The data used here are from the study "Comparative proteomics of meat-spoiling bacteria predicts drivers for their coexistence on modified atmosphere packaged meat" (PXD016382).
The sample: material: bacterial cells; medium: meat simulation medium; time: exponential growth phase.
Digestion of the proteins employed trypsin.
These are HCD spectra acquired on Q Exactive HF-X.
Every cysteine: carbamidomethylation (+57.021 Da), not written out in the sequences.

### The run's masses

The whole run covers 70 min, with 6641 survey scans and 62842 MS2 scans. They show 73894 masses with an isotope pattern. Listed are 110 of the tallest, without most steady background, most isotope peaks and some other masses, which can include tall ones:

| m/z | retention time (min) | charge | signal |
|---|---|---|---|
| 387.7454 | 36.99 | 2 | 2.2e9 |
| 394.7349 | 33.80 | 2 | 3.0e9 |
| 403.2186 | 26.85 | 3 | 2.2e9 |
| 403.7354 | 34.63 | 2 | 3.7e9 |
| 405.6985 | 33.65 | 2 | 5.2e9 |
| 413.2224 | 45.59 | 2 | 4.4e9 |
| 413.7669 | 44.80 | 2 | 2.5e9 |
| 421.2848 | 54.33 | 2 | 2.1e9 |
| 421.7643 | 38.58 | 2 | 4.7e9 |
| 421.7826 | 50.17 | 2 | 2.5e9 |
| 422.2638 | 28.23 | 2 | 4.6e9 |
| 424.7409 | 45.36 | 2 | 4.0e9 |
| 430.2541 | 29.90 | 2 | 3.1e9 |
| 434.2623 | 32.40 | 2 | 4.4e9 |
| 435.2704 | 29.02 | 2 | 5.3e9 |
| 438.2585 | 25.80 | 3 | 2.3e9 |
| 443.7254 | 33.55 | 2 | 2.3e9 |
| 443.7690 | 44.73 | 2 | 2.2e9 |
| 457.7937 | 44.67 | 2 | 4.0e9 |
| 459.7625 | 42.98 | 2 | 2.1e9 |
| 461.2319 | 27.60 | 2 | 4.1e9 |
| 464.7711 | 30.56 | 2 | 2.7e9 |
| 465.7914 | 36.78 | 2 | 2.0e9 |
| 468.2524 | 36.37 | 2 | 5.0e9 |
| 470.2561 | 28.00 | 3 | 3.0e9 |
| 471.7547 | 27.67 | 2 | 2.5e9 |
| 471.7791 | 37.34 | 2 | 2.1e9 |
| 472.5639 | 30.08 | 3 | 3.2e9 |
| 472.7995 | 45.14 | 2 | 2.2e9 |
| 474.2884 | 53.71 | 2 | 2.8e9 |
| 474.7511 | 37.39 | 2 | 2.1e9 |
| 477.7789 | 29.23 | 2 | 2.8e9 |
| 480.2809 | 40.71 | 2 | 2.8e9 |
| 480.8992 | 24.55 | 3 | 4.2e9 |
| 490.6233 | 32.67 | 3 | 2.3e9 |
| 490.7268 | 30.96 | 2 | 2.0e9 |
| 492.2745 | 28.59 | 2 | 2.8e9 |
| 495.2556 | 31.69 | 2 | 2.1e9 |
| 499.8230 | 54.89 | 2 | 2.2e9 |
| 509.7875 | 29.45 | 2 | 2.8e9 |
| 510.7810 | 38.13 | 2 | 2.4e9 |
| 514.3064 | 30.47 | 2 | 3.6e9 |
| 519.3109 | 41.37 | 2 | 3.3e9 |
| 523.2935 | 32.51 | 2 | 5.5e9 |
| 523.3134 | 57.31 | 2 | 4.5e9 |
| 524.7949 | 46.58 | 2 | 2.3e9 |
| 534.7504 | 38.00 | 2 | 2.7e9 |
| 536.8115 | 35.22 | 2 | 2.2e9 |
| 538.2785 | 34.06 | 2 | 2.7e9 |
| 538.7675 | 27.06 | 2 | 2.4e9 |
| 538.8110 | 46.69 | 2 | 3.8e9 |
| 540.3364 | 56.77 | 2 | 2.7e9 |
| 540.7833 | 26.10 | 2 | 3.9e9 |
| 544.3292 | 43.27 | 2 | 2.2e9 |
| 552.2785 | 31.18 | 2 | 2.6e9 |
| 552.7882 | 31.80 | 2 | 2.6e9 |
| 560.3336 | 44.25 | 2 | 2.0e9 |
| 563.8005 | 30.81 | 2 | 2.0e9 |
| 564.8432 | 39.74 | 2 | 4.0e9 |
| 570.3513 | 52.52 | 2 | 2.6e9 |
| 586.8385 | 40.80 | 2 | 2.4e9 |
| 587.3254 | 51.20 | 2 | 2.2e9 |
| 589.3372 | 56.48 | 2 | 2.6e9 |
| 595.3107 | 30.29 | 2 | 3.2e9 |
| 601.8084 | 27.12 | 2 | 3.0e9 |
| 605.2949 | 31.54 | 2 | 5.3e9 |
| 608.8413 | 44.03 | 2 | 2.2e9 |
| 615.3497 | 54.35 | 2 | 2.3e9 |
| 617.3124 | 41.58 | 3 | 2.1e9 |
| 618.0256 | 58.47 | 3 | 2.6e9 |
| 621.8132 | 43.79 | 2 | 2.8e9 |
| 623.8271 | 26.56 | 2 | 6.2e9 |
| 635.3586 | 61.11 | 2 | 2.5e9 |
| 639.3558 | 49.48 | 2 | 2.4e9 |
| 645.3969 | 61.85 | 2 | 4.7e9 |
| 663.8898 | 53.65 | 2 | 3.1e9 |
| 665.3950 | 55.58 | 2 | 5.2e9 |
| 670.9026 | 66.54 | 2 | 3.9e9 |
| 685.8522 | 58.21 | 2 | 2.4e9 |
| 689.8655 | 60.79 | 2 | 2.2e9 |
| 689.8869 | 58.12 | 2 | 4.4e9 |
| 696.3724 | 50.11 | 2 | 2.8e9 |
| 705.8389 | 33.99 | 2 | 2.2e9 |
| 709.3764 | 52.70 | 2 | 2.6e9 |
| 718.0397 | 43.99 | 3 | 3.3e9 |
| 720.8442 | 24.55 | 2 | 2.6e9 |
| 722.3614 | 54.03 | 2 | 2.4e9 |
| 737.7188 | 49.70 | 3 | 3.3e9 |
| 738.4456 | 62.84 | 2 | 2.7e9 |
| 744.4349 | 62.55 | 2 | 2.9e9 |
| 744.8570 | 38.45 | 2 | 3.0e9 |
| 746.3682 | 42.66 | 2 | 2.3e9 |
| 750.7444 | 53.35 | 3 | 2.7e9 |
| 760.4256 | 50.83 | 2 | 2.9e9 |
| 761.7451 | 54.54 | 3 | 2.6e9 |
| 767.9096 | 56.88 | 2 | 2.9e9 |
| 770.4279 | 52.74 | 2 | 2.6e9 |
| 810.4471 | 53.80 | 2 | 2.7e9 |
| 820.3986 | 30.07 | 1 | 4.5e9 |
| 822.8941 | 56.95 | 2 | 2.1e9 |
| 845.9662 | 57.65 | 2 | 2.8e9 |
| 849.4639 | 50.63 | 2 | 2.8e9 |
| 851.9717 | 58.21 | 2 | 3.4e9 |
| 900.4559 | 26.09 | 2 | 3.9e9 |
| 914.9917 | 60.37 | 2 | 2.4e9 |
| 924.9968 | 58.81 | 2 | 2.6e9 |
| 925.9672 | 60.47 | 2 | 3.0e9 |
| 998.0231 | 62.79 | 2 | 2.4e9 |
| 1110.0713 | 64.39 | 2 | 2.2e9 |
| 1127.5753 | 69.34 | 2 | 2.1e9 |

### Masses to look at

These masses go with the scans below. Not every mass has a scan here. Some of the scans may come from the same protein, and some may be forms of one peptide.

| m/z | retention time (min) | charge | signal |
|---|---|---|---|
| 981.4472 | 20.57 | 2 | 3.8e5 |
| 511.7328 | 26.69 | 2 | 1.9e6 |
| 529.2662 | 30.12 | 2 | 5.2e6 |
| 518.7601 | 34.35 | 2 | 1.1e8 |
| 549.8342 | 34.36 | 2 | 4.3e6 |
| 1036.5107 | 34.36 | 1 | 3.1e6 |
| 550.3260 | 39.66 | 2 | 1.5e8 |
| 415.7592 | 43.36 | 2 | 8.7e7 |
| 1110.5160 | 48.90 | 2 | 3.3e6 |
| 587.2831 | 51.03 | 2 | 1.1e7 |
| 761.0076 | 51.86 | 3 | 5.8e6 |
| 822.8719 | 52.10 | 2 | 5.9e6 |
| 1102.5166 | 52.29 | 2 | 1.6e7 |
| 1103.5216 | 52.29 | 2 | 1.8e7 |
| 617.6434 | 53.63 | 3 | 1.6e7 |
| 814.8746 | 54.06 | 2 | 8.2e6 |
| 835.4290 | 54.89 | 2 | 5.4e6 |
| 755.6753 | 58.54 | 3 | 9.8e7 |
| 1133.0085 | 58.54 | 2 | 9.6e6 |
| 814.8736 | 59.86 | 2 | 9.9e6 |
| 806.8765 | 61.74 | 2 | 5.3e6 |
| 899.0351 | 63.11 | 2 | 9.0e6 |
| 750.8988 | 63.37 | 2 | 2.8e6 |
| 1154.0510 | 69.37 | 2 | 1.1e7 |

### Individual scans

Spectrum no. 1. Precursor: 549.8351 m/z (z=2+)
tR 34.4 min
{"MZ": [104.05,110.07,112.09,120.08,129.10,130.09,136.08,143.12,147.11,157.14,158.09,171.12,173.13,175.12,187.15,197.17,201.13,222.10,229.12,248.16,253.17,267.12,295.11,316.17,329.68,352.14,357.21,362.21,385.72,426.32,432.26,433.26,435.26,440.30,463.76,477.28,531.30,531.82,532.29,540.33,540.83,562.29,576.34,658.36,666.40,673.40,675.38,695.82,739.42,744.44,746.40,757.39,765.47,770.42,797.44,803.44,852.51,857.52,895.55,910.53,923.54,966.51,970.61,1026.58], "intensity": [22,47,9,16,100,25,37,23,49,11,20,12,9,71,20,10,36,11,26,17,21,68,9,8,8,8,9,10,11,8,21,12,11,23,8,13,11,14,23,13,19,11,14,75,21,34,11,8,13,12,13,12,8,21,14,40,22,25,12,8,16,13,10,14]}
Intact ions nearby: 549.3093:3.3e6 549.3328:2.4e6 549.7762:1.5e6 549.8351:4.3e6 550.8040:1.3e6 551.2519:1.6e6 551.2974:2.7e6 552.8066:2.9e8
Peak assignments: 658.36 y6+, 175.12 y1+, 143.12 a2+, 440.30 b4+, 852.51 b8+, 666.40 b6+, 432.26 y4+, 158.09 y1-NH3+, 540.83 prec-H2O++ 13C, 923.54 b9+, 797.44 y7-NH3+, 540.33 prec-H2O++, 171.12 b2+, 895.55 a9+, 112.09 imm R-NH3, 910.53 y8-NH3+, 765.47 b7+, 329.68 y6++, 316.17 y3-NH3+
Candidate: GLLRPEVSAR via the M+1 peak - 99%
Source protein: TetR/AcrR family transcriptional regulator (RAK27_12820, A0AAW9K5Q6)

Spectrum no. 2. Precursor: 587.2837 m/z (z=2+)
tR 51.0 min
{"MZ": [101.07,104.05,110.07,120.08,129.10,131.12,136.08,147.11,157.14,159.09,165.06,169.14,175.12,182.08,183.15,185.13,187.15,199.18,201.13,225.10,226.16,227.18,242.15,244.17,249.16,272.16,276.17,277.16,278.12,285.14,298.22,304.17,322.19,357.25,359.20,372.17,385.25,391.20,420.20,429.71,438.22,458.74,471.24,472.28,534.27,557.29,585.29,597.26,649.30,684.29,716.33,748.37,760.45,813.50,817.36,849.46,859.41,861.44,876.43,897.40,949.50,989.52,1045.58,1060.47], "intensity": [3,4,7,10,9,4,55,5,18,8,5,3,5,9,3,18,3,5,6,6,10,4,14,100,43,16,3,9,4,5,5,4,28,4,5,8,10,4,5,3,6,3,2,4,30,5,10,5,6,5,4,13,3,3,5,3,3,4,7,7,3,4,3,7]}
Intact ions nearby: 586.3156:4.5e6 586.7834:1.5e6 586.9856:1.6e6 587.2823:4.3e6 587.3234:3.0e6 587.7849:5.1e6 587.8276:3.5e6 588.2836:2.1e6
Peak assignments: 136.08 imm Y, 249.16 a2+, 120.08 imm F, 182.08 y1+, 277.16 b2+, 372.17 internal SHF, 110.07 imm H, 1060.47 y8+, 897.40 y7+, 438.22 internal NVSH, 597.26 y4+, 684.29 y5+, 104.05 imm M, 861.44 b7+, 391.20 b3+, 471.24 internal VSHF
Candidate: LYNVSHFMY - 99%
Source protein: Helix-turn-helix transcriptional regulator (RAK27_02745, A0AAW9JPQ9)
Probably co-isolated: ALLQVDPDFR, 2+, precursor 587.33. Ions: 175.12 y1+, 185.13 b2+, 298.22 b3+, 322.19 y2+, 534.27 y4+, 649.30 y5+, 748.37 y6+, 876.43 y7+, 989.52 y8+

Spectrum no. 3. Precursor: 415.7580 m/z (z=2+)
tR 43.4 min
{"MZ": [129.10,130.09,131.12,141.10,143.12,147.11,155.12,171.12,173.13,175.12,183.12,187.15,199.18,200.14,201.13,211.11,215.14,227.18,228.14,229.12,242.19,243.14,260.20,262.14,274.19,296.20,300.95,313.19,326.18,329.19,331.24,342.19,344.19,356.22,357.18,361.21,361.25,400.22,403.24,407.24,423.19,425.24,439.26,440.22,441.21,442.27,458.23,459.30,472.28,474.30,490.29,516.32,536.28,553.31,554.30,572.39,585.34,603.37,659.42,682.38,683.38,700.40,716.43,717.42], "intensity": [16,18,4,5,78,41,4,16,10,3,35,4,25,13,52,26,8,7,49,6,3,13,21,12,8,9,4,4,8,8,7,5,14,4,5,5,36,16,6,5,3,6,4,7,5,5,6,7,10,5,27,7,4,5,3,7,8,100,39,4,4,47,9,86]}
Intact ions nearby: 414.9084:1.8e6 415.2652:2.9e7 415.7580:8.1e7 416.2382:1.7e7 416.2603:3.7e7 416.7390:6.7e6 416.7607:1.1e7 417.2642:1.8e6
Peak assignments: 717.42 y6+, 228.14 b2+, 700.40 y6-NH3+, 147.11 y1+, 361.25 y3+, 490.29 y4+, 211.11 b2-NH3+, 260.20 y2+, 130.09 y1-NH3+, 129.10 y1-H2O+, 344.19 internal LET, 200.14 a2+, 243.14 internal LE, 472.28 y4-H2O+, 215.14 internal TL, 326.18 internal LET-H2O, 458.23 internal NLET, 553.31 b5-H2O+, 357.18 internal NLE, 187.15 internal TL-CO, 242.19 y2-H2O+
Candidate: LNLETLK - 98%
Source protein: ATP synthase subunit delta (atpH, A0AAW9K4M0)
Probably co-isolated: LLEIVDK, 2+, precursor 415.26. Ions: 227.18 b2+, 262.14 y2+, 356.22 b3+, 361.21 y3+, 474.30 y4+, 716.43 y6+

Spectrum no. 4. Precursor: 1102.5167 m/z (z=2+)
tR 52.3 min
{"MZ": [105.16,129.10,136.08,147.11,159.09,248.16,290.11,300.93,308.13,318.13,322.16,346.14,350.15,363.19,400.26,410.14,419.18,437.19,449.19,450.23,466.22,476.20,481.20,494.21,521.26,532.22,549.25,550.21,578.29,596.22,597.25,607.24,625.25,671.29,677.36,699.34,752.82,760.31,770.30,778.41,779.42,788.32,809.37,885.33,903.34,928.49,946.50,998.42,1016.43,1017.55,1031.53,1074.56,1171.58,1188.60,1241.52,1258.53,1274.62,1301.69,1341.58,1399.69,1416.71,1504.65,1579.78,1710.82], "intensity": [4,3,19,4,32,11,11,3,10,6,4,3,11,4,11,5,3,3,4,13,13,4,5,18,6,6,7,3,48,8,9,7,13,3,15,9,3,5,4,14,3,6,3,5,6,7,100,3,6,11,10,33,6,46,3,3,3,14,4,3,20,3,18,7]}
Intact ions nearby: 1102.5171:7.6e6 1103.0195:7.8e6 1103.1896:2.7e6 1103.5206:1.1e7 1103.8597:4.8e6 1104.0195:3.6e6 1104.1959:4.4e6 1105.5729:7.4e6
Peak assignments: 946.50 y10+, 578.29 y6+, 1188.60 y13+, 1074.56 y12+, 159.09 imm W, 1416.71 y15+, 136.08 imm Y, 494.21 b4+, 1579.78 y16+, 677.36 y7+, 1301.69 y14+, 778.41 y8+, 625.25 b5+, 450.23 y4+, 466.22 a4+, 248.16 y2+, 350.15 internal YW, 308.13 b3+, 597.25 a5+, 596.22 internal WMYD, 607.24 b5-H2O+, 928.49 y10-H2O+, 1710.82 y17+, 1016.43 b8+, 521.26 y5+, 788.32 b6+, 903.34 b7+, 318.13 internal WM, 1171.58 y13-NH3+, 481.20 internal YWM, 885.33 b7-H2O+, 410.14 internal MYD, 147.11 y1+, 322.16 internal YW-CO, 363.19 y3+, 770.30 b6-H2O+, 476.20 b4-H2O+, 1258.53 b11+, 419.18 internal SYW-H2O, 998.42 b8-H2O+, 129.10 y1-H2O+, 1241.52 b11-NH3+, 437.19 internal SYW, 1399.69 y15-NH3+
Candidate: GSYWMYDINGAPATVGASDTK - 99%
Source protein: DUF4430 domain-containing protein (RAK27_03990, A0AAW9JWC7)

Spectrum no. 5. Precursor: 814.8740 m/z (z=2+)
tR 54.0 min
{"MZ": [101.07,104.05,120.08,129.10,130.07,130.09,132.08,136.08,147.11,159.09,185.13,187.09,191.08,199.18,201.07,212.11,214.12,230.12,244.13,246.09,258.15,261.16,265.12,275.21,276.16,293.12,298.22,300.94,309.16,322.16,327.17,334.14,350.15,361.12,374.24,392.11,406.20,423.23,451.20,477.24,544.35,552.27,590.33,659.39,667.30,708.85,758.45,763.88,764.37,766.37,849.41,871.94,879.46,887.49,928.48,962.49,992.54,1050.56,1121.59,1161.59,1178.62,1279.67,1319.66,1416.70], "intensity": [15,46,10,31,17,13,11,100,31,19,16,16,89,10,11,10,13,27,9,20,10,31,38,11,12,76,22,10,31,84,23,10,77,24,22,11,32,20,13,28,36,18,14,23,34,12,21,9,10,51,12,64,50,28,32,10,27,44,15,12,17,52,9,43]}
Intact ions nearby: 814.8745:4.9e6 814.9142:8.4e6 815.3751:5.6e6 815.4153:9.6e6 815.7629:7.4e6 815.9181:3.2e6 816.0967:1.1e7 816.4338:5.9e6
Peak assignments: 766.37 y6+, 879.46 y7+, 104.05 imm M, 667.30 y5+, 406.20 y3-NH3+, 129.10 y1-H2O+, 147.11 y1+, 992.54 y8+, 361.12 b3+, 246.09 b2+, 423.23 y3+, 552.27 y4+, 1121.59 y9+, 130.09 y1-NH3+, 276.16 y2+, 120.08 imm F, 258.15 y2-H2O+
Candidate: MNDM[Oxidation]ELIVDEFEK - 99%
Source protein: ATP synthase subunit delta (atpH, A0AAW9K4M0)
Probably co-isolated: YELAIIPTQPEEVISENEDKK, 3+, precursor 815.76. Ions: 275.21 y2+, 293.12 b2+, 477.24 b4+, 590.33 b5+, 849.41 y7+, 962.49 y8+, 1319.66 y11+, 1416.70 y12+

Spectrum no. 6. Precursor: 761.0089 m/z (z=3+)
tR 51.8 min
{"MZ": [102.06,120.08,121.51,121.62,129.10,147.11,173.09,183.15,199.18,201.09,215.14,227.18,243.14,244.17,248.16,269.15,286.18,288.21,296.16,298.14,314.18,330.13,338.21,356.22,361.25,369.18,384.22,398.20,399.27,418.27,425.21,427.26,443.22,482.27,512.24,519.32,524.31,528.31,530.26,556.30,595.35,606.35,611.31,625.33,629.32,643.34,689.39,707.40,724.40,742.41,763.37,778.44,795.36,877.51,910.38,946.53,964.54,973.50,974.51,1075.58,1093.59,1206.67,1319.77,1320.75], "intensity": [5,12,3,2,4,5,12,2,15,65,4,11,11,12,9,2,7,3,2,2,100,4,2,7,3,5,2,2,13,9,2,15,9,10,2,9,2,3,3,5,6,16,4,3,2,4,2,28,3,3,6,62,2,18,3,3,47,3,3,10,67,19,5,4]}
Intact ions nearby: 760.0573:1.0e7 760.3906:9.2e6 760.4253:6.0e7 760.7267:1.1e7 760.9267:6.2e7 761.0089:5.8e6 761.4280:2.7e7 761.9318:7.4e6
Peak assignments: 314.18 b3+, 120.08 imm F, 443.22 b4+, 286.18 a3+, 102.06 imm E, 288.21 y2+, 910.38 y7+, 425.21 b4-H2O+, 296.16 b3-H2O+
Candidate: LAEEHDTVEEAFDNM[Oxidation]MDIR - 35% or LAEEHDTVEEAFDNMM[Oxidation]DIR - 25%
Source protein: ATP synthase subunit delta (atpH, A0AAW9K4M0), if the peptide is right

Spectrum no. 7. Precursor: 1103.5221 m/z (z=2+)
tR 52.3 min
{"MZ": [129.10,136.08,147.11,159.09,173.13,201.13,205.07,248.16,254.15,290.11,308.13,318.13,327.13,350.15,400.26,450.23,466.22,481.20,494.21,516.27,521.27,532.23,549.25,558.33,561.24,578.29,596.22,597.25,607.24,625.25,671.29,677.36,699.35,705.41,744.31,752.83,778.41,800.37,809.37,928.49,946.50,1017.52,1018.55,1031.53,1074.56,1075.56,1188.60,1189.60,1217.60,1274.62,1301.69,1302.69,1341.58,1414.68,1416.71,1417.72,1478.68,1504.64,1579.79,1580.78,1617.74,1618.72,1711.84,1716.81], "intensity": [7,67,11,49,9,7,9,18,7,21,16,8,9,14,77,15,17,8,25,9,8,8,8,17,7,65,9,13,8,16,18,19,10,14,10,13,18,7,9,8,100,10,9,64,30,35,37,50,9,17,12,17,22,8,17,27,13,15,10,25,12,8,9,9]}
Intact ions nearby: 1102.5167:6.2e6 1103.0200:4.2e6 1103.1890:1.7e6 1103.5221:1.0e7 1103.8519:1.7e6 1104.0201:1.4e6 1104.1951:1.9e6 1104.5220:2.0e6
Peak assignments: 946.50 y10+, 136.08 imm Y, 578.29 y6+, 1189.60 y13+ 13C, 159.09 imm W, 1188.60 y13+, 1075.56 y12+ 13C, 1074.56 y12+, 1417.72 y15+ 13C, 494.21 b4+, 1580.78 y16+ 13C, 290.11 b3-H2O+, 677.36 y7+, 248.16 y2+, 778.41 y8+, 1302.69 y14+ 13C, 466.22 a4+, 1416.71 y15+, 625.25 b5+, 308.13 b3+, 450.23 y4+, 350.15 internal YW, 1301.69 y14+, 147.11 y1+, 1579.79 y16+, 173.13 internal TV-CO, 481.20 internal YWM, 928.49 y10-H2O+, 521.27 y5+, 607.24 b5-H2O+, 201.13 internal TV, 129.10 y1-H2O+
Candidate: GSYWMYDINGAPATVGASDTK via the M+2 peak - 99%
Source protein: DUF4430 domain-containing protein (RAK27_03990, A0AAW9JWC7)

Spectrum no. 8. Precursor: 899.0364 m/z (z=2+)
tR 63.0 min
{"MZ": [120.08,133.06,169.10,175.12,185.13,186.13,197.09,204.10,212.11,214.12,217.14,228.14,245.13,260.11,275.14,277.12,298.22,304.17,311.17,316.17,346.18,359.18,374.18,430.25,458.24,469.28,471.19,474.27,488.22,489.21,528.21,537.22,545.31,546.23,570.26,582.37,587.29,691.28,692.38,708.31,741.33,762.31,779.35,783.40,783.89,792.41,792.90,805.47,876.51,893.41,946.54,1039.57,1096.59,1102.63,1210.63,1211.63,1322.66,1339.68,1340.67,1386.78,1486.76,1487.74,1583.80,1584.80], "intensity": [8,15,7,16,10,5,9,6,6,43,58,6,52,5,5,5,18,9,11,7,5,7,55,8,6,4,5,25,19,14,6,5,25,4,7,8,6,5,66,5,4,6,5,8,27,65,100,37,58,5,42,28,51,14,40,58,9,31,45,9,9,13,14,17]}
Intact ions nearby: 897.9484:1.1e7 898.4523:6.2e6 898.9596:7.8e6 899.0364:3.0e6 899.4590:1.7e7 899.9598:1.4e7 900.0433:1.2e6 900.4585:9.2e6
Peak assignments: 946.54 y8+, 298.22 b3+, 1102.63 y10+, 185.13 b2+, 1386.78 y14+, 582.37 b7+
Candidate: ALIIGGGIGVPPLYELSK - 90%
Source protein: Dihydroorotate dehydrogenase B (NAD(+)), electron transfer subunit (pyrK, A0AAW9K6H8)
Probably co-isolated: VNPFENGYAIFAGLER, 2+, precursor 898.97. Ions: 175.12 y1+, 214.12 b2+, 304.17 y2+, 311.17 b3+, 458.24 b4+, 474.27 y4+, 545.31 y5+, 587.29 b5+, 692.38 y6+, 805.47 y7+, 876.51 y8+, 1039.57 y9+, 1096.59 y10+, 1210.63 y11+, 1339.68 y12+, 1486.76 y13+, 1583.80 y14+

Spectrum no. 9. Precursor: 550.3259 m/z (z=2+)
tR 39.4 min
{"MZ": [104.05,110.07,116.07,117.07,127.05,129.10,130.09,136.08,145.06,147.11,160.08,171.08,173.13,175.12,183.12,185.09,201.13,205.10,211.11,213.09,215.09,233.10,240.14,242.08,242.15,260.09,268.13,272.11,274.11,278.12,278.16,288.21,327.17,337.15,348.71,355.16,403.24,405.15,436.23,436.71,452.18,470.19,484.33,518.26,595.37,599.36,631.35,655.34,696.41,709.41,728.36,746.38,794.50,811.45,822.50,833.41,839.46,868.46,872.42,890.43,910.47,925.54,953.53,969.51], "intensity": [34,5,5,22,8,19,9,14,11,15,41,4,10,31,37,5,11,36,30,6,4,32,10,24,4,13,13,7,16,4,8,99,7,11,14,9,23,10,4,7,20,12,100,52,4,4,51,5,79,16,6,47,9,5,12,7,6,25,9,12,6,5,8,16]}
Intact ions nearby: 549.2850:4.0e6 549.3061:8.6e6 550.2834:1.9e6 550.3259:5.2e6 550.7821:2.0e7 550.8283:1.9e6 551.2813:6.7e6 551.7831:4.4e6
Peak assignments: 104.05 imm M, 403.24 b7-NH3++, 129.10 y1-H2O+, 709.41 b6+, 147.11 y1+, 822.50 b7+, 130.09 y1-NH3+, 794.50 a7+, 953.53 b8+, 278.16 y2+, 925.54 y8-H2O+, 595.37 b5+
Candidate: RPIVENLMK - 90%
Source protein: ATP synthase subunit delta (atpH, A0AAW9K4M0)
Probably co-isolated: MTGDPDPLVR, 2+, precursor 550.78. Ions: 175.12 y1+, 233.10 b2+, 405.15 b4+, 484.33 y4+, 599.36 y5+, 696.41 y6+, 811.45 y7+, 868.46 y8+, 969.51 y9+

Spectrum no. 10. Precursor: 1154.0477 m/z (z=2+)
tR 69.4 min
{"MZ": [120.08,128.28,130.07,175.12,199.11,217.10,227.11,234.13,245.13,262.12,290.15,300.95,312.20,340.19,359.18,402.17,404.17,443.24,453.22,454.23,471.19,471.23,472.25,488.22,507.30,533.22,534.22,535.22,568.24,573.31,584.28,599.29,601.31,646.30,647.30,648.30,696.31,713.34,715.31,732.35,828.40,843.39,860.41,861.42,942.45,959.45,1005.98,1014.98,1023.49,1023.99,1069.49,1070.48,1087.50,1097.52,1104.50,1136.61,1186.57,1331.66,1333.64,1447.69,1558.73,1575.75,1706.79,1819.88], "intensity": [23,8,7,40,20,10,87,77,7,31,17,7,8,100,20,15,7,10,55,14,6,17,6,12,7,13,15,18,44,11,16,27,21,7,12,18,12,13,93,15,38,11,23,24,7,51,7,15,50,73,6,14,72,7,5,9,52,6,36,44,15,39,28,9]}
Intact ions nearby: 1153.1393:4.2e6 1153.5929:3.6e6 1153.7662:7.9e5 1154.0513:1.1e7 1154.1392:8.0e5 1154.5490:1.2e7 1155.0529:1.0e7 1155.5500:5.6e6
Peak assignments: 340.19 internal PEL, 715.31 y5+, 227.11 internal PE, 234.13 a2+, 1023.99 y16++ 13C, 1087.50 y8+, 453.22 y3+, 1186.57 y9+, 959.45 y7+, 1023.49 y16++, 1447.69 y11+, 568.24 y4+, 175.12 y1+, 1575.75 y12+, 828.40 y6+, 1333.64 y10+, 262.12 b2+, 1706.79 y13+, 599.29 internal PELMQ, 861.42 b7+ 13C, 860.41 b7+, 120.08 imm F, 601.31 b5+, 359.18 b3+, 199.11 internal PE-CO, 471.23 internal PELM, 290.15 y2+, 584.28 b5-NH3+, 1014.98 y16-NH3++, 1558.73 y12-NH3+, 732.35 b6+, 1070.48 y8-NH3+, 713.34 internal PELMQN, 488.22 b4+, 573.31 a5+, 843.39 b7-NH3+, 1819.88 y14+, 245.13 internal FP, 471.19 b4-NH3+, 1069.49 y8-H2O+, 1104.50 b9-NH3+
Candidate: NFPELMQNFVQMIFDYDR - 99%
Source protein: ATP synthase subunit delta (atpH, A0AAW9K4M0)

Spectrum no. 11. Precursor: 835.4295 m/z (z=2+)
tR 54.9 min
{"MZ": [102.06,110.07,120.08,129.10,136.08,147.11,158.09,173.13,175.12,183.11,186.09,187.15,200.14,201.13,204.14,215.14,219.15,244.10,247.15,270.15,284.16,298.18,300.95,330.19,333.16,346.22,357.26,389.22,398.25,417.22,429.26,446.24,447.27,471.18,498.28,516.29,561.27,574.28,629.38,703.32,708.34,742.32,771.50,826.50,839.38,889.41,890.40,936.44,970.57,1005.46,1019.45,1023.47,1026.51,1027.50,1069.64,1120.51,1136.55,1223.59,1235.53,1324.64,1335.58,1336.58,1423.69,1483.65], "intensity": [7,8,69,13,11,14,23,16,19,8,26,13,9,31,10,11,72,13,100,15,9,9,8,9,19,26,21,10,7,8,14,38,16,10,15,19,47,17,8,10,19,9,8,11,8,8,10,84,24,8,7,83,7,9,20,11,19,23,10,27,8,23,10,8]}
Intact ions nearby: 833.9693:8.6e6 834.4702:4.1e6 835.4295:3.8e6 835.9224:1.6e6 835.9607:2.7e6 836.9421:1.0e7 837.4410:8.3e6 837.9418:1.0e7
Peak assignments: 247.15 b2+, 936.44 y8+, 1023.47 y9+, 219.15 a2+, 120.08 imm F, 561.27 y5+, 446.24 y4+, 201.13 internal VT, 1324.64 y12+, 346.22 b3+, 1223.59 y11+, 516.29 b5-H2O+, 1136.55 y10+, 708.34 y6+, 447.27 b4+, 173.13 internal VT-CO, 429.26 b4-H2O+, 147.11 y1+, 129.10 y1-H2O+, 389.22 y3+, 298.18 internal ISP, 839.38 y7+, 1005.46 y9-H2O+, 183.11 internal VT-H2O
Candidate: FVVTSISPMFN[Deamidated]GNQK - 99%
Source protein: TetR/AcrR family transcriptional regulator (RAK27_12820, A0AAW9K5Q6)

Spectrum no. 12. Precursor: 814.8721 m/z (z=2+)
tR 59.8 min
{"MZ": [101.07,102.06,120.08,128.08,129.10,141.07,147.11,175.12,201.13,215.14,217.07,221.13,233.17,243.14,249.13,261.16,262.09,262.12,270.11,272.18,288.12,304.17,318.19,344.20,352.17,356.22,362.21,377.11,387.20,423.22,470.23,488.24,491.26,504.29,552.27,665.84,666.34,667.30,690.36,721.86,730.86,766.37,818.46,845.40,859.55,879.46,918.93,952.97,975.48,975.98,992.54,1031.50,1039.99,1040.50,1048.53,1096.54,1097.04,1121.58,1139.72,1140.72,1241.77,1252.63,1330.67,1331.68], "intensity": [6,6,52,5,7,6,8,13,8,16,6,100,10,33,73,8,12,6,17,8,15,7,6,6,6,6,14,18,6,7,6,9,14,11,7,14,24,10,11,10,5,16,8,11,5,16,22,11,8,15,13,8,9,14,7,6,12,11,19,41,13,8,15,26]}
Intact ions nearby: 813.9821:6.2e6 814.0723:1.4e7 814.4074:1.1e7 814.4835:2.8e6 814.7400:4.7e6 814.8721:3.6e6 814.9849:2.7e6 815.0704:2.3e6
Same precursor as scan 5, but 6 min later. A modification may sit on another residue here, which would move the fragments between the two sites. Shared peaks include scan 5's y1+, y4+, y5+, y6+, y7+, y8+ and y9+.
Peak assignments: 120.08 imm F, 766.37 y6+, 879.46 y7+, 992.54 y8+, 262.09 b2+, 1121.58 y9+, 667.30 y5+, 1252.63 y10+, 147.11 y1+, 552.27 y4+, 129.10 y1-H2O+, 102.06 imm E
Candidate: M[Oxidation]NDMELIVDEFEK - 99%
Source protein: ATP synthase subunit delta (atpH, A0AAW9K4M0)

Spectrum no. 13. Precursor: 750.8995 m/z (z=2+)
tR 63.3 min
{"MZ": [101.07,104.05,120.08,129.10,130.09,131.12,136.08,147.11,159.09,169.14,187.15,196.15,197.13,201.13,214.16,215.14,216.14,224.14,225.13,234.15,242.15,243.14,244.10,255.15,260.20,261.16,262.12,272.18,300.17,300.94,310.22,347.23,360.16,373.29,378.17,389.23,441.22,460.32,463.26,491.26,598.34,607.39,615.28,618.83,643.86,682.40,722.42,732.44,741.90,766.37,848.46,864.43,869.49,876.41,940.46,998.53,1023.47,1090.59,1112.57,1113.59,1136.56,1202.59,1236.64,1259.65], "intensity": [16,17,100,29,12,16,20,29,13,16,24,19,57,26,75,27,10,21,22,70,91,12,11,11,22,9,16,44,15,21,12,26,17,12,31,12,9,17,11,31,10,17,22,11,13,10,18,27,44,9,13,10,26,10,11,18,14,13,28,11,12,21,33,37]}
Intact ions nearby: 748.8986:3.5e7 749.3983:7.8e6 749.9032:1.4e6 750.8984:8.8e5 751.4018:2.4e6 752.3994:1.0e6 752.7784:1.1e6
Peak assignments: 120.08 imm F, 242.15 b2+, 214.16 a2+, 234.15 y2+, 741.90 prec-H2O++, 1259.65 y10+, 491.26 y8-NH3++, 147.11 y1+, 129.10 y1-H2O+, 1112.57 y9+, 347.23 y3+, 869.49 y7+, 201.13 internal IS, 225.13 b2-NH3+, 615.28 b5-NH3+, 224.14 b2-H2O+, 722.42 y6+, 998.53 y8+, 460.32 y4+, 607.39 y5+, 262.12 internal FN, 101.07 a1+, 1023.47 b8-H2O+, 389.23 b3+, 130.09 y1-NH3+, 1136.56 b9-H2O+, 244.10 internal NE, 216.14 y2-H2O+, 876.41 b7-H2O+, 261.16 internal LF
Candidate: QLFNEFDFLISK - 99%
Source protein: Phage prohead protease, HK97 family (BN424_pb0003, A0A1Z5AXE2)

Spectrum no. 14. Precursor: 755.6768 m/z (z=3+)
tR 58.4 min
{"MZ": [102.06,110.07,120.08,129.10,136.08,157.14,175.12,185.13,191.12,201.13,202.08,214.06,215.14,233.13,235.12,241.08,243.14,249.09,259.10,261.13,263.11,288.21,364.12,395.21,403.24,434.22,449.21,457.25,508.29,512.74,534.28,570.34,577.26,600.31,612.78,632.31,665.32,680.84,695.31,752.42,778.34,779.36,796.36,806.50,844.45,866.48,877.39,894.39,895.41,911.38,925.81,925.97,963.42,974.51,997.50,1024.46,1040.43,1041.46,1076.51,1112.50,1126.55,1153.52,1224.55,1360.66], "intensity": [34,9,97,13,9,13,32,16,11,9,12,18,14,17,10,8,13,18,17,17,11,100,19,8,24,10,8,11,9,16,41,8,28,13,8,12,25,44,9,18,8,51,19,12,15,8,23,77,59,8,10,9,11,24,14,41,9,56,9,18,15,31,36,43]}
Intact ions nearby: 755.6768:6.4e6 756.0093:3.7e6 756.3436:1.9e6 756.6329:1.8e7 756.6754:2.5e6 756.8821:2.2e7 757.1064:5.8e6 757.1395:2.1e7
Peak assignments: 288.21 y2+, 120.08 imm F, 894.39 y7+, 1041.46 y8+, 779.36 y6+, 1024.46 b9+, 534.28 y4+, 1224.55 b11+, 102.06 imm E, 175.12 y1+, 1153.52 b10+, 577.26 b10++, 665.32 y5+, 403.24 y3+, 796.36 b7+, 1112.50 y9+, 259.10 internal EE, 512.74 b9++, 185.13 b2+, 157.14 a2+, 263.11 internal FD, 201.13 internal TV, 695.31 b6+, 110.07 imm H, 241.08 internal EE-H2O, 778.34 b7-H2O+, 612.78 b11++
Candidate: LAEEHDTVEEAFDNMMDIR - 99%
Source protein: ATP synthase subunit delta (atpH, A0AAW9K4M0)

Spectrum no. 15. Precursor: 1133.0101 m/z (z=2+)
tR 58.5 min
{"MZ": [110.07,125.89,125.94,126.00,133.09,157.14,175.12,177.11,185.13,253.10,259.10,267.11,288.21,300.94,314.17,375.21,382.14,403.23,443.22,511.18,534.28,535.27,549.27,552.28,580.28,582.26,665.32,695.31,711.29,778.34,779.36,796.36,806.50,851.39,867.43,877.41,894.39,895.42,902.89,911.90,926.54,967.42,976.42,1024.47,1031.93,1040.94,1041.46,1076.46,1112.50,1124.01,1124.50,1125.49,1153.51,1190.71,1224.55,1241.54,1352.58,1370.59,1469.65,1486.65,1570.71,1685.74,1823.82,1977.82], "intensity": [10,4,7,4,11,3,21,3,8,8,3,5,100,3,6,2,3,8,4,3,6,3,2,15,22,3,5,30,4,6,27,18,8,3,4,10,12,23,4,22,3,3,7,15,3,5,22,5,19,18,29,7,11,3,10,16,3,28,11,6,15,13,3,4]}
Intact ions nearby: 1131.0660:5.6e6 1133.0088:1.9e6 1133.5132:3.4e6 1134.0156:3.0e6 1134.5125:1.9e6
Same neutral mass as scan 14, in a different charge state and at about the same time. The peaks in common include that scan's y2+, y3+, y4+, y5+, y6+, y7+, y8+ and y9+.
Peak assignments: 288.21 y2+, 695.31 b6+, 1124.50 prec-NH3++, 1370.59 y11+, 779.36 y6+, 895.42 b8+, 1041.46 y8+, 580.28 b5+, 911.90 y15++, 175.12 y1+, 1112.50 y9+, 1124.01 prec-H2O++, 796.36 b7+, 1241.54 y10+, 1024.47 b9+, 552.28 a5+, 1570.71 y13+, 1685.74 y14+, 894.39 y7+, 1469.65 y12+, 1153.51 b10+, 877.41 b8-H2O+, 1224.55 b11+, 110.07 imm H, 253.10 internal HD, 403.23 y3+, 185.13 b2+, 976.42 y16++, 534.28 y4+, 1486.65 b13+, 778.34 b7-H2O+, 314.17 b3+, 267.11 internal EH, 1040.94 y17++, 1076.46 y18++, 665.32 y5+, 1977.82 b17+, 902.89 y15-H2O++, 443.22 b4+, 867.43 a8+, 967.42 y16-H2O++, 511.18 internal EEHD, 259.10 internal EE, 382.14 internal EHD, 1352.58 y11-H2O+, 1031.93 y17-H2O++, 157.14 a2+
Candidate: LAEEHDTVEEAFDNMMDIR - 99%
Source protein: ATP synthase subunit delta (atpH, A0AAW9K4M0)

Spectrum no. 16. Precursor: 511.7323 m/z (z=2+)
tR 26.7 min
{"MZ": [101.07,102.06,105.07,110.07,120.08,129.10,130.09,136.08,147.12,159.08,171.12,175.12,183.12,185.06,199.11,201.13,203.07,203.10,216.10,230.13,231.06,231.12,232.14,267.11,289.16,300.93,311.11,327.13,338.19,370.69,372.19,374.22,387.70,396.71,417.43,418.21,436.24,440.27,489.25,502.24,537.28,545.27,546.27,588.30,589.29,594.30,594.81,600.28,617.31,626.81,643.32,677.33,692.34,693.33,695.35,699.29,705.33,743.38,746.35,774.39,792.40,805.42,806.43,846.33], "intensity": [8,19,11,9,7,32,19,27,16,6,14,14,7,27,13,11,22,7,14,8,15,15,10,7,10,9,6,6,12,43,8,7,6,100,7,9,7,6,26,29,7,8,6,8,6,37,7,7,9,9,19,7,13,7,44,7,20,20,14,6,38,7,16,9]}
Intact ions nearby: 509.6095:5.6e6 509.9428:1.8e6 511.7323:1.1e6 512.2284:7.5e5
Peak assignments: 396.71 y8++, 695.35 y7+, 792.40 y8+, 594.30 y6+, 129.10 y1-H2O+, 203.07 a2+, 130.09 y1-NH3+, 147.12 y1+, 231.06 b2+, 677.33 y7-H2O+, 537.28 y5+, 387.70 y8-H2O++, 774.39 y8-H2O+
Candidate: DDPTGATSMK - 99%
Source protein: Dihydroorotate dehydrogenase B (NAD(+)), electron transfer subunit (pyrK, A0AAW9K6H8)

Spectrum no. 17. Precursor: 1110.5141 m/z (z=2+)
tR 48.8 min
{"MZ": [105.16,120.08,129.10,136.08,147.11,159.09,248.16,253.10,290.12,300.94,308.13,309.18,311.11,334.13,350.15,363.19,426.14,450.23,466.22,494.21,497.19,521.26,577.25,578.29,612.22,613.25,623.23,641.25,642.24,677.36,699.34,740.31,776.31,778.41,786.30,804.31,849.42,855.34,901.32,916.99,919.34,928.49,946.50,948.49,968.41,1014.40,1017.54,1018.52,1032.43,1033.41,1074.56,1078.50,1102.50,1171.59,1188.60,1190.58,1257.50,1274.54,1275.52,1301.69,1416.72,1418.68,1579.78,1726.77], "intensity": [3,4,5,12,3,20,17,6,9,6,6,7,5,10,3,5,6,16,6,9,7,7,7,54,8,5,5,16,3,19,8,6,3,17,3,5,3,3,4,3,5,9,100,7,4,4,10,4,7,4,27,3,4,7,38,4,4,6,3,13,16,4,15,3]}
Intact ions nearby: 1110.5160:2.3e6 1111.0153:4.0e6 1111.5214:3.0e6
Against scan 4, this peptide measures about 15.99 Da heavier. Shared peaks include scan 4's y7+, y8+, y10+, y12+, y13+, y14+, y15+ and y16+. Moved by the same mass: that scan's b5+ to 641.25, b6+ to 804.31, b7+ to 919.34, b8+ to 1032.43, b11+ to 1274.54.
Peak assignments: 946.50 y10+, 578.29 y6+, 1188.60 y13+, 1074.56 y12+, 159.09 imm W, 677.36 y7+, 778.41 y8+, 248.16 y2+, 450.23 y4+, 1416.72 y15+, 641.25 b5+, 1579.78 y16+, 1301.69 y14+, 136.08 imm Y, 334.13 internal WM[Oxidation], 1017.54 y11+, 290.12 b3-H2O+, 494.21 b4+, 928.49 y10-H2O+, 612.22 internal WM[Oxidation]YD, 521.26 y5+, 1032.43 b8+, 497.19 internal YWM[Oxidation], 1171.59 y13-NH3+, 577.25 b5-CH4SO+, 740.31 b6-CH4SO+, 426.14 internal M[Oxidation]YD, 308.13 b3+, 466.22 a4+, 1274.54 b11+, 623.23 b5-H2O+, 613.25 a5+, 363.19 y3+, 129.10 y1-H2O+, 919.34 b7+, 804.31 b6+, 311.11 internal M[Oxidation]Y, 901.32 b7-H2O+, 1257.50 b11-NH3+, 1014.40 b8-H2O+, 855.34 b7-CH4SO+, 147.11 y1+, 350.15 internal YW, 786.30 b6-H2O+
Candidate: GSYWM[Oxidation]YDINGAPATVGASDTK - 99%
Source protein: DUF4430 domain-containing protein (RAK27_03990, A0AAW9JWC7)

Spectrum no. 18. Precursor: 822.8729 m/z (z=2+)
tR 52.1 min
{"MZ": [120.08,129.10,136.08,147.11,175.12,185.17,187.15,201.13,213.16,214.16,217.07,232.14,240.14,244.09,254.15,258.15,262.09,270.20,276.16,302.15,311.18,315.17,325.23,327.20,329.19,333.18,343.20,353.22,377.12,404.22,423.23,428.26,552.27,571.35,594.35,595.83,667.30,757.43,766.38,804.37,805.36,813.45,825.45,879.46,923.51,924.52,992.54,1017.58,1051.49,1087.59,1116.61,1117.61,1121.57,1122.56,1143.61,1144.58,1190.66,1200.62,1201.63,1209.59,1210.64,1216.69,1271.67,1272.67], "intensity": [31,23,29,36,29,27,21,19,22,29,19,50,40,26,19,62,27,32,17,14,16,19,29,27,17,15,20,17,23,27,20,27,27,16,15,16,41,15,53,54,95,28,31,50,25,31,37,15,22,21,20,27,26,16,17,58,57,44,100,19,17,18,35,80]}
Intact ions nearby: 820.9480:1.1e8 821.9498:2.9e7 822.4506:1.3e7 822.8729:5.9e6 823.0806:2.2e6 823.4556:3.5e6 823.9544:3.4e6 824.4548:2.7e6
Against scan 5, the neutral mass is about 16.00 Da heavier. The peaks in common include that scan's y1+, y2+, y3+, y4+, y5+, y7+ and y8+. Shifted by that mass: that scan's b2+ to 262.09, b3+ to 377.12.
Peak assignments: 258.15 y2-H2O+, 879.46 y7+, 667.30 y5+, 992.54 y8+, 147.11 y1+, 120.08 imm F, 262.09 b2+, 552.27 y4+, 129.10 y1-H2O+, 377.12 b3+, 423.23 y3+, 276.16 y2+
Candidate: M[Oxidation]NDM[Oxidation]ELIVDEFEK - 99%
Source protein: ATP synthase subunit delta (atpH, A0AAW9K4M0)

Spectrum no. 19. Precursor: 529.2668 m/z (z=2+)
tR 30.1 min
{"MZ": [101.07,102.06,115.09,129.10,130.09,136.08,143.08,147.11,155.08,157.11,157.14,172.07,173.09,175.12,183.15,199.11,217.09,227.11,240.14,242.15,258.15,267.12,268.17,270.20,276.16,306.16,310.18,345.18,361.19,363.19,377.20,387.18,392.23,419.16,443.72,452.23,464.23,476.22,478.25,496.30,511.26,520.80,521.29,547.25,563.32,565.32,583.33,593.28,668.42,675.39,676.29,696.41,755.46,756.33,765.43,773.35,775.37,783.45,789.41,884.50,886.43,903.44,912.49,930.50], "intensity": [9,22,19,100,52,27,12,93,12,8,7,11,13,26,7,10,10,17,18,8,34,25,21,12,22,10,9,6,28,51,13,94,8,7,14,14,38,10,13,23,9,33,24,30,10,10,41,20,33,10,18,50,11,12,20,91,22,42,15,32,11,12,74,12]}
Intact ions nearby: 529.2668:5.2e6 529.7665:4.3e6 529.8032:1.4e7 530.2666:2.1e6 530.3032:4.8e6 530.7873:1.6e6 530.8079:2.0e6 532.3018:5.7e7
Peak assignments: no ion series assigned
Candidate: unassigned

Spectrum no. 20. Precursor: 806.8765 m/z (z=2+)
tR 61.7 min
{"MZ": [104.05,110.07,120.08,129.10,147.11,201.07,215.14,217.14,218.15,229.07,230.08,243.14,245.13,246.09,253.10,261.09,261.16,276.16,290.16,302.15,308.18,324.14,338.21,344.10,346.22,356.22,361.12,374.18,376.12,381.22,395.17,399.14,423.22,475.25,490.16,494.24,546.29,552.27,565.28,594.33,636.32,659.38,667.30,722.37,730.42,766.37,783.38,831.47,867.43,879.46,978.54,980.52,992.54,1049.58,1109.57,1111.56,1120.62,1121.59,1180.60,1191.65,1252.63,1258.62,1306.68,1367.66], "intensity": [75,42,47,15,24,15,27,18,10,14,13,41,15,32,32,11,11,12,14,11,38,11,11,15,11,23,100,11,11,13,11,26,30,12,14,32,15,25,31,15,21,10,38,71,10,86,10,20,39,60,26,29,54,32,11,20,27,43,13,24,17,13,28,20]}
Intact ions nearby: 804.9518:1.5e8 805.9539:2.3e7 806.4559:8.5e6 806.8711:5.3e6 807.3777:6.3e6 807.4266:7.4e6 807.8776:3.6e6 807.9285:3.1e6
Compared with scan 12, the neutral mass is about 15.99 Da lighter. Recurring here: that scan's y1+, y4+, y5+, y6+, y7+, y8+, y9+ and y10+. Shifted by that mass: that scan's b2+ to 246.09.
Peak assignments: 361.12 b3+, 766.37 y6+, 104.05 imm M, 879.46 y7+, 992.54 y8+, 120.08 imm F, 1121.59 y9+, 243.14 internal EL, 667.30 y5+, 246.09 b2+, 215.14 internal EL-CO, 552.27 y4+, 147.11 y1+, 356.22 internal ELI, 1367.66 y11+, 1252.63 y10+, 344.10 b3-NH3+, 129.10 y1-H2O+, 490.16 internal NDME, 229.07 b2-NH3+, 230.08 internal ND, 276.16 y2+, 261.09 internal ME, 338.21 internal ELI-H2O, 376.12 internal DME, 374.18 internal MEL
Candidate: MNDMELIVDEFEK - 99%
Source protein: ATP synthase subunit delta (atpH, A0AAW9K4M0)

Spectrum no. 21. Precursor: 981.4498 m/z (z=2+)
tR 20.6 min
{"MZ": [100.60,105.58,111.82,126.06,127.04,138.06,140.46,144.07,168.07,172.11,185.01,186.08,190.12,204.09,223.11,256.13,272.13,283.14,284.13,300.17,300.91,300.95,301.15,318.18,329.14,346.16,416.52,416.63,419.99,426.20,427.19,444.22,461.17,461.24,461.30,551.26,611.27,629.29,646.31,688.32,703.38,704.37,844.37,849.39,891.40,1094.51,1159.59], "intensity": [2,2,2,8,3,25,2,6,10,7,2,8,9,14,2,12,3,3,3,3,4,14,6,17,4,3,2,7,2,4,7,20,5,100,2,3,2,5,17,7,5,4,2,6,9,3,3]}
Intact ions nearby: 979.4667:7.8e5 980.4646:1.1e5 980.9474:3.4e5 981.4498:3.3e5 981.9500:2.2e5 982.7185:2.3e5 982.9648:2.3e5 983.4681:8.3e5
Peak assignments: no ion series assigned
Candidate: not identified

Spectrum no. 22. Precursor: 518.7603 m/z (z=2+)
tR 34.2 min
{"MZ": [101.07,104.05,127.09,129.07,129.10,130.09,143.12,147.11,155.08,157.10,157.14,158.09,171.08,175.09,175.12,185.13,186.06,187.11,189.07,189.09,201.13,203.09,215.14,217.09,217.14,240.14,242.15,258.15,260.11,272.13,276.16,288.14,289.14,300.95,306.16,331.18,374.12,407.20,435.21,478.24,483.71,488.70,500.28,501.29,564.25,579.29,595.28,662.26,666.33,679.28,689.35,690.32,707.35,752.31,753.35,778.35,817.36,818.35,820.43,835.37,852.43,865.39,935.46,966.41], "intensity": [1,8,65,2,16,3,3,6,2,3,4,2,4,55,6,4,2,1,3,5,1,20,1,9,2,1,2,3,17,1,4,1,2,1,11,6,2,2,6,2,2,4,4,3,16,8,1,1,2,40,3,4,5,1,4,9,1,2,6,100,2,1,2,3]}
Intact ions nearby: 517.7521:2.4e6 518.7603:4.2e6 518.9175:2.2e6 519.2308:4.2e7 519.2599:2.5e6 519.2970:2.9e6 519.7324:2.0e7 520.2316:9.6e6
Peak assignments: 129.10 y1-H2O+, 217.09 b2+, 104.05 imm M, 579.29 y5+, 147.11 y1+, 820.43 y7+, 189.09 a2+, 707.35 y6+, 690.32 y6-NH3+, 276.16 y2+, 258.15 y2-H2O+, 130.09 y1-NH3+, 478.24 y4+, 935.46 y8+, 407.20 y3+, 101.07 imm Q
Candidate: TDLQTAMEK - 90%
Source protein: DUF4430 domain-containing protein (RAK27_03990, A0AAW9JWC7)
Probably co-isolated: AMGVDEEMR, 2+, precursor 519.23. Ions: 175.12 y1+, 203.09 b2+, 260.11 b3+, 306.16 y2+, 435.21 y3+, 564.25 y4+, 679.28 y5+, 778.35 y6+, 835.37 y7+, 966.41 y8+

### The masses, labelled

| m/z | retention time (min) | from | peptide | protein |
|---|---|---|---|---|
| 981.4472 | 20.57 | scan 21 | no label | - |
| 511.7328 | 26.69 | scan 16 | DDPTGATSMK | pyrK |
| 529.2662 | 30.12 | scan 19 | no label | - |
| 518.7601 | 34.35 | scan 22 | TDLQTAMEK | DUF4430 domain-containing protein (A0AAW9JWC7) |
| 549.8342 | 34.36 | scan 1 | GLLRPEVSAR via the M+1 peak | TetR/AcrR family transcriptional regulator (A0AAW9K5Q6) |
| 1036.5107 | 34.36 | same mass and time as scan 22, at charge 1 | TDLQTAMEK | DUF4430 domain-containing protein (A0AAW9JWC7) |
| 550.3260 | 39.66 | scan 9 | RPIVENLMK | atpH |
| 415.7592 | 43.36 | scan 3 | LNLETLK | atpH |
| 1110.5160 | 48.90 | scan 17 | GSYWM[Oxidation]YDINGAPATVGASDTK | DUF4430 domain-containing protein (A0AAW9JWC7) |
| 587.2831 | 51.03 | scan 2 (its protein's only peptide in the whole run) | LYNVSHFMY | Helix-turn-helix transcriptional regulator (A0AAW9JPQ9) (rests on one peptide) |
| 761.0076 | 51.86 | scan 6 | LAEEHDTVEEAFDNM[Oxidation]MDIR (only a guess) | atpH, if the peptide is right |
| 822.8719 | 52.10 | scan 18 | M[Oxidation]NDM[Oxidation]ELIVDEFEK | atpH |
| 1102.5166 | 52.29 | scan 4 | GSYWMYDINGAPATVGASDTK | DUF4430 domain-containing protein (A0AAW9JWC7) |
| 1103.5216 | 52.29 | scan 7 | GSYWMYDINGAPATVGASDTK via the M+2 peak | DUF4430 domain-containing protein (A0AAW9JWC7) |
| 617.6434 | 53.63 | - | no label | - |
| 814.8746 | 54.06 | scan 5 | MNDM[Oxidation]ELIVDEFEK | atpH |
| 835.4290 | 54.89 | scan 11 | FVVTSISPMFN[Deamidated]GNQK | TetR/AcrR family transcriptional regulator (A0AAW9K5Q6) |
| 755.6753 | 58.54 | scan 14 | LAEEHDTVEEAFDNMMDIR | atpH |
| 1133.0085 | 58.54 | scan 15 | LAEEHDTVEEAFDNMMDIR | atpH |
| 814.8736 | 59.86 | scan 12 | M[Oxidation]NDMELIVDEFEK | atpH |
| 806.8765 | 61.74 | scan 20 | MNDMELIVDEFEK | atpH |
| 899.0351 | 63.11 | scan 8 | ALIIGGGIGVPPLYELSK | pyrK |
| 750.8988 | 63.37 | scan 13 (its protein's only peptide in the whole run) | QLFNEFDFLISK | Phage prohead protease, HK97 family (A0A1Z5AXE2) (rests on one peptide) |
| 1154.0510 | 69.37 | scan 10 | NFPELMQNFVQMIFDYDR | atpH |

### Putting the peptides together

- Scans 1 and 11: 2 peptides of TetR/AcrR family transcriptional regulator (RAK27_12820, A0AAW9K5Q6). These scans cover residues 146-155 and 160-174 of its 198 residues.
- Scans 3, 5, 9, 10, 12, 14, 15, 18 and 20: 5 peptides of ATP synthase subunit delta (atpH, A0AAW9K4M0). These scans cover residues 19-37, 61-100 and 169-175 of its 180 residues. Scan 6 may belong here too.
- Scans 4, 7, 17 and 22: 2 peptides of DUF4430 domain-containing protein (RAK27_03990, A0AAW9JWC7). These scans cover residues 62-70 and 98-118 of its 132 residues.
- Scans 8 and 16: 2 peptides of Dihydroorotate dehydrogenase B (NAD(+)), electron transfer subunit (pyrK, A0AAW9K6H8). These scans cover residues 109-126 and 235-244 of its 259 residues.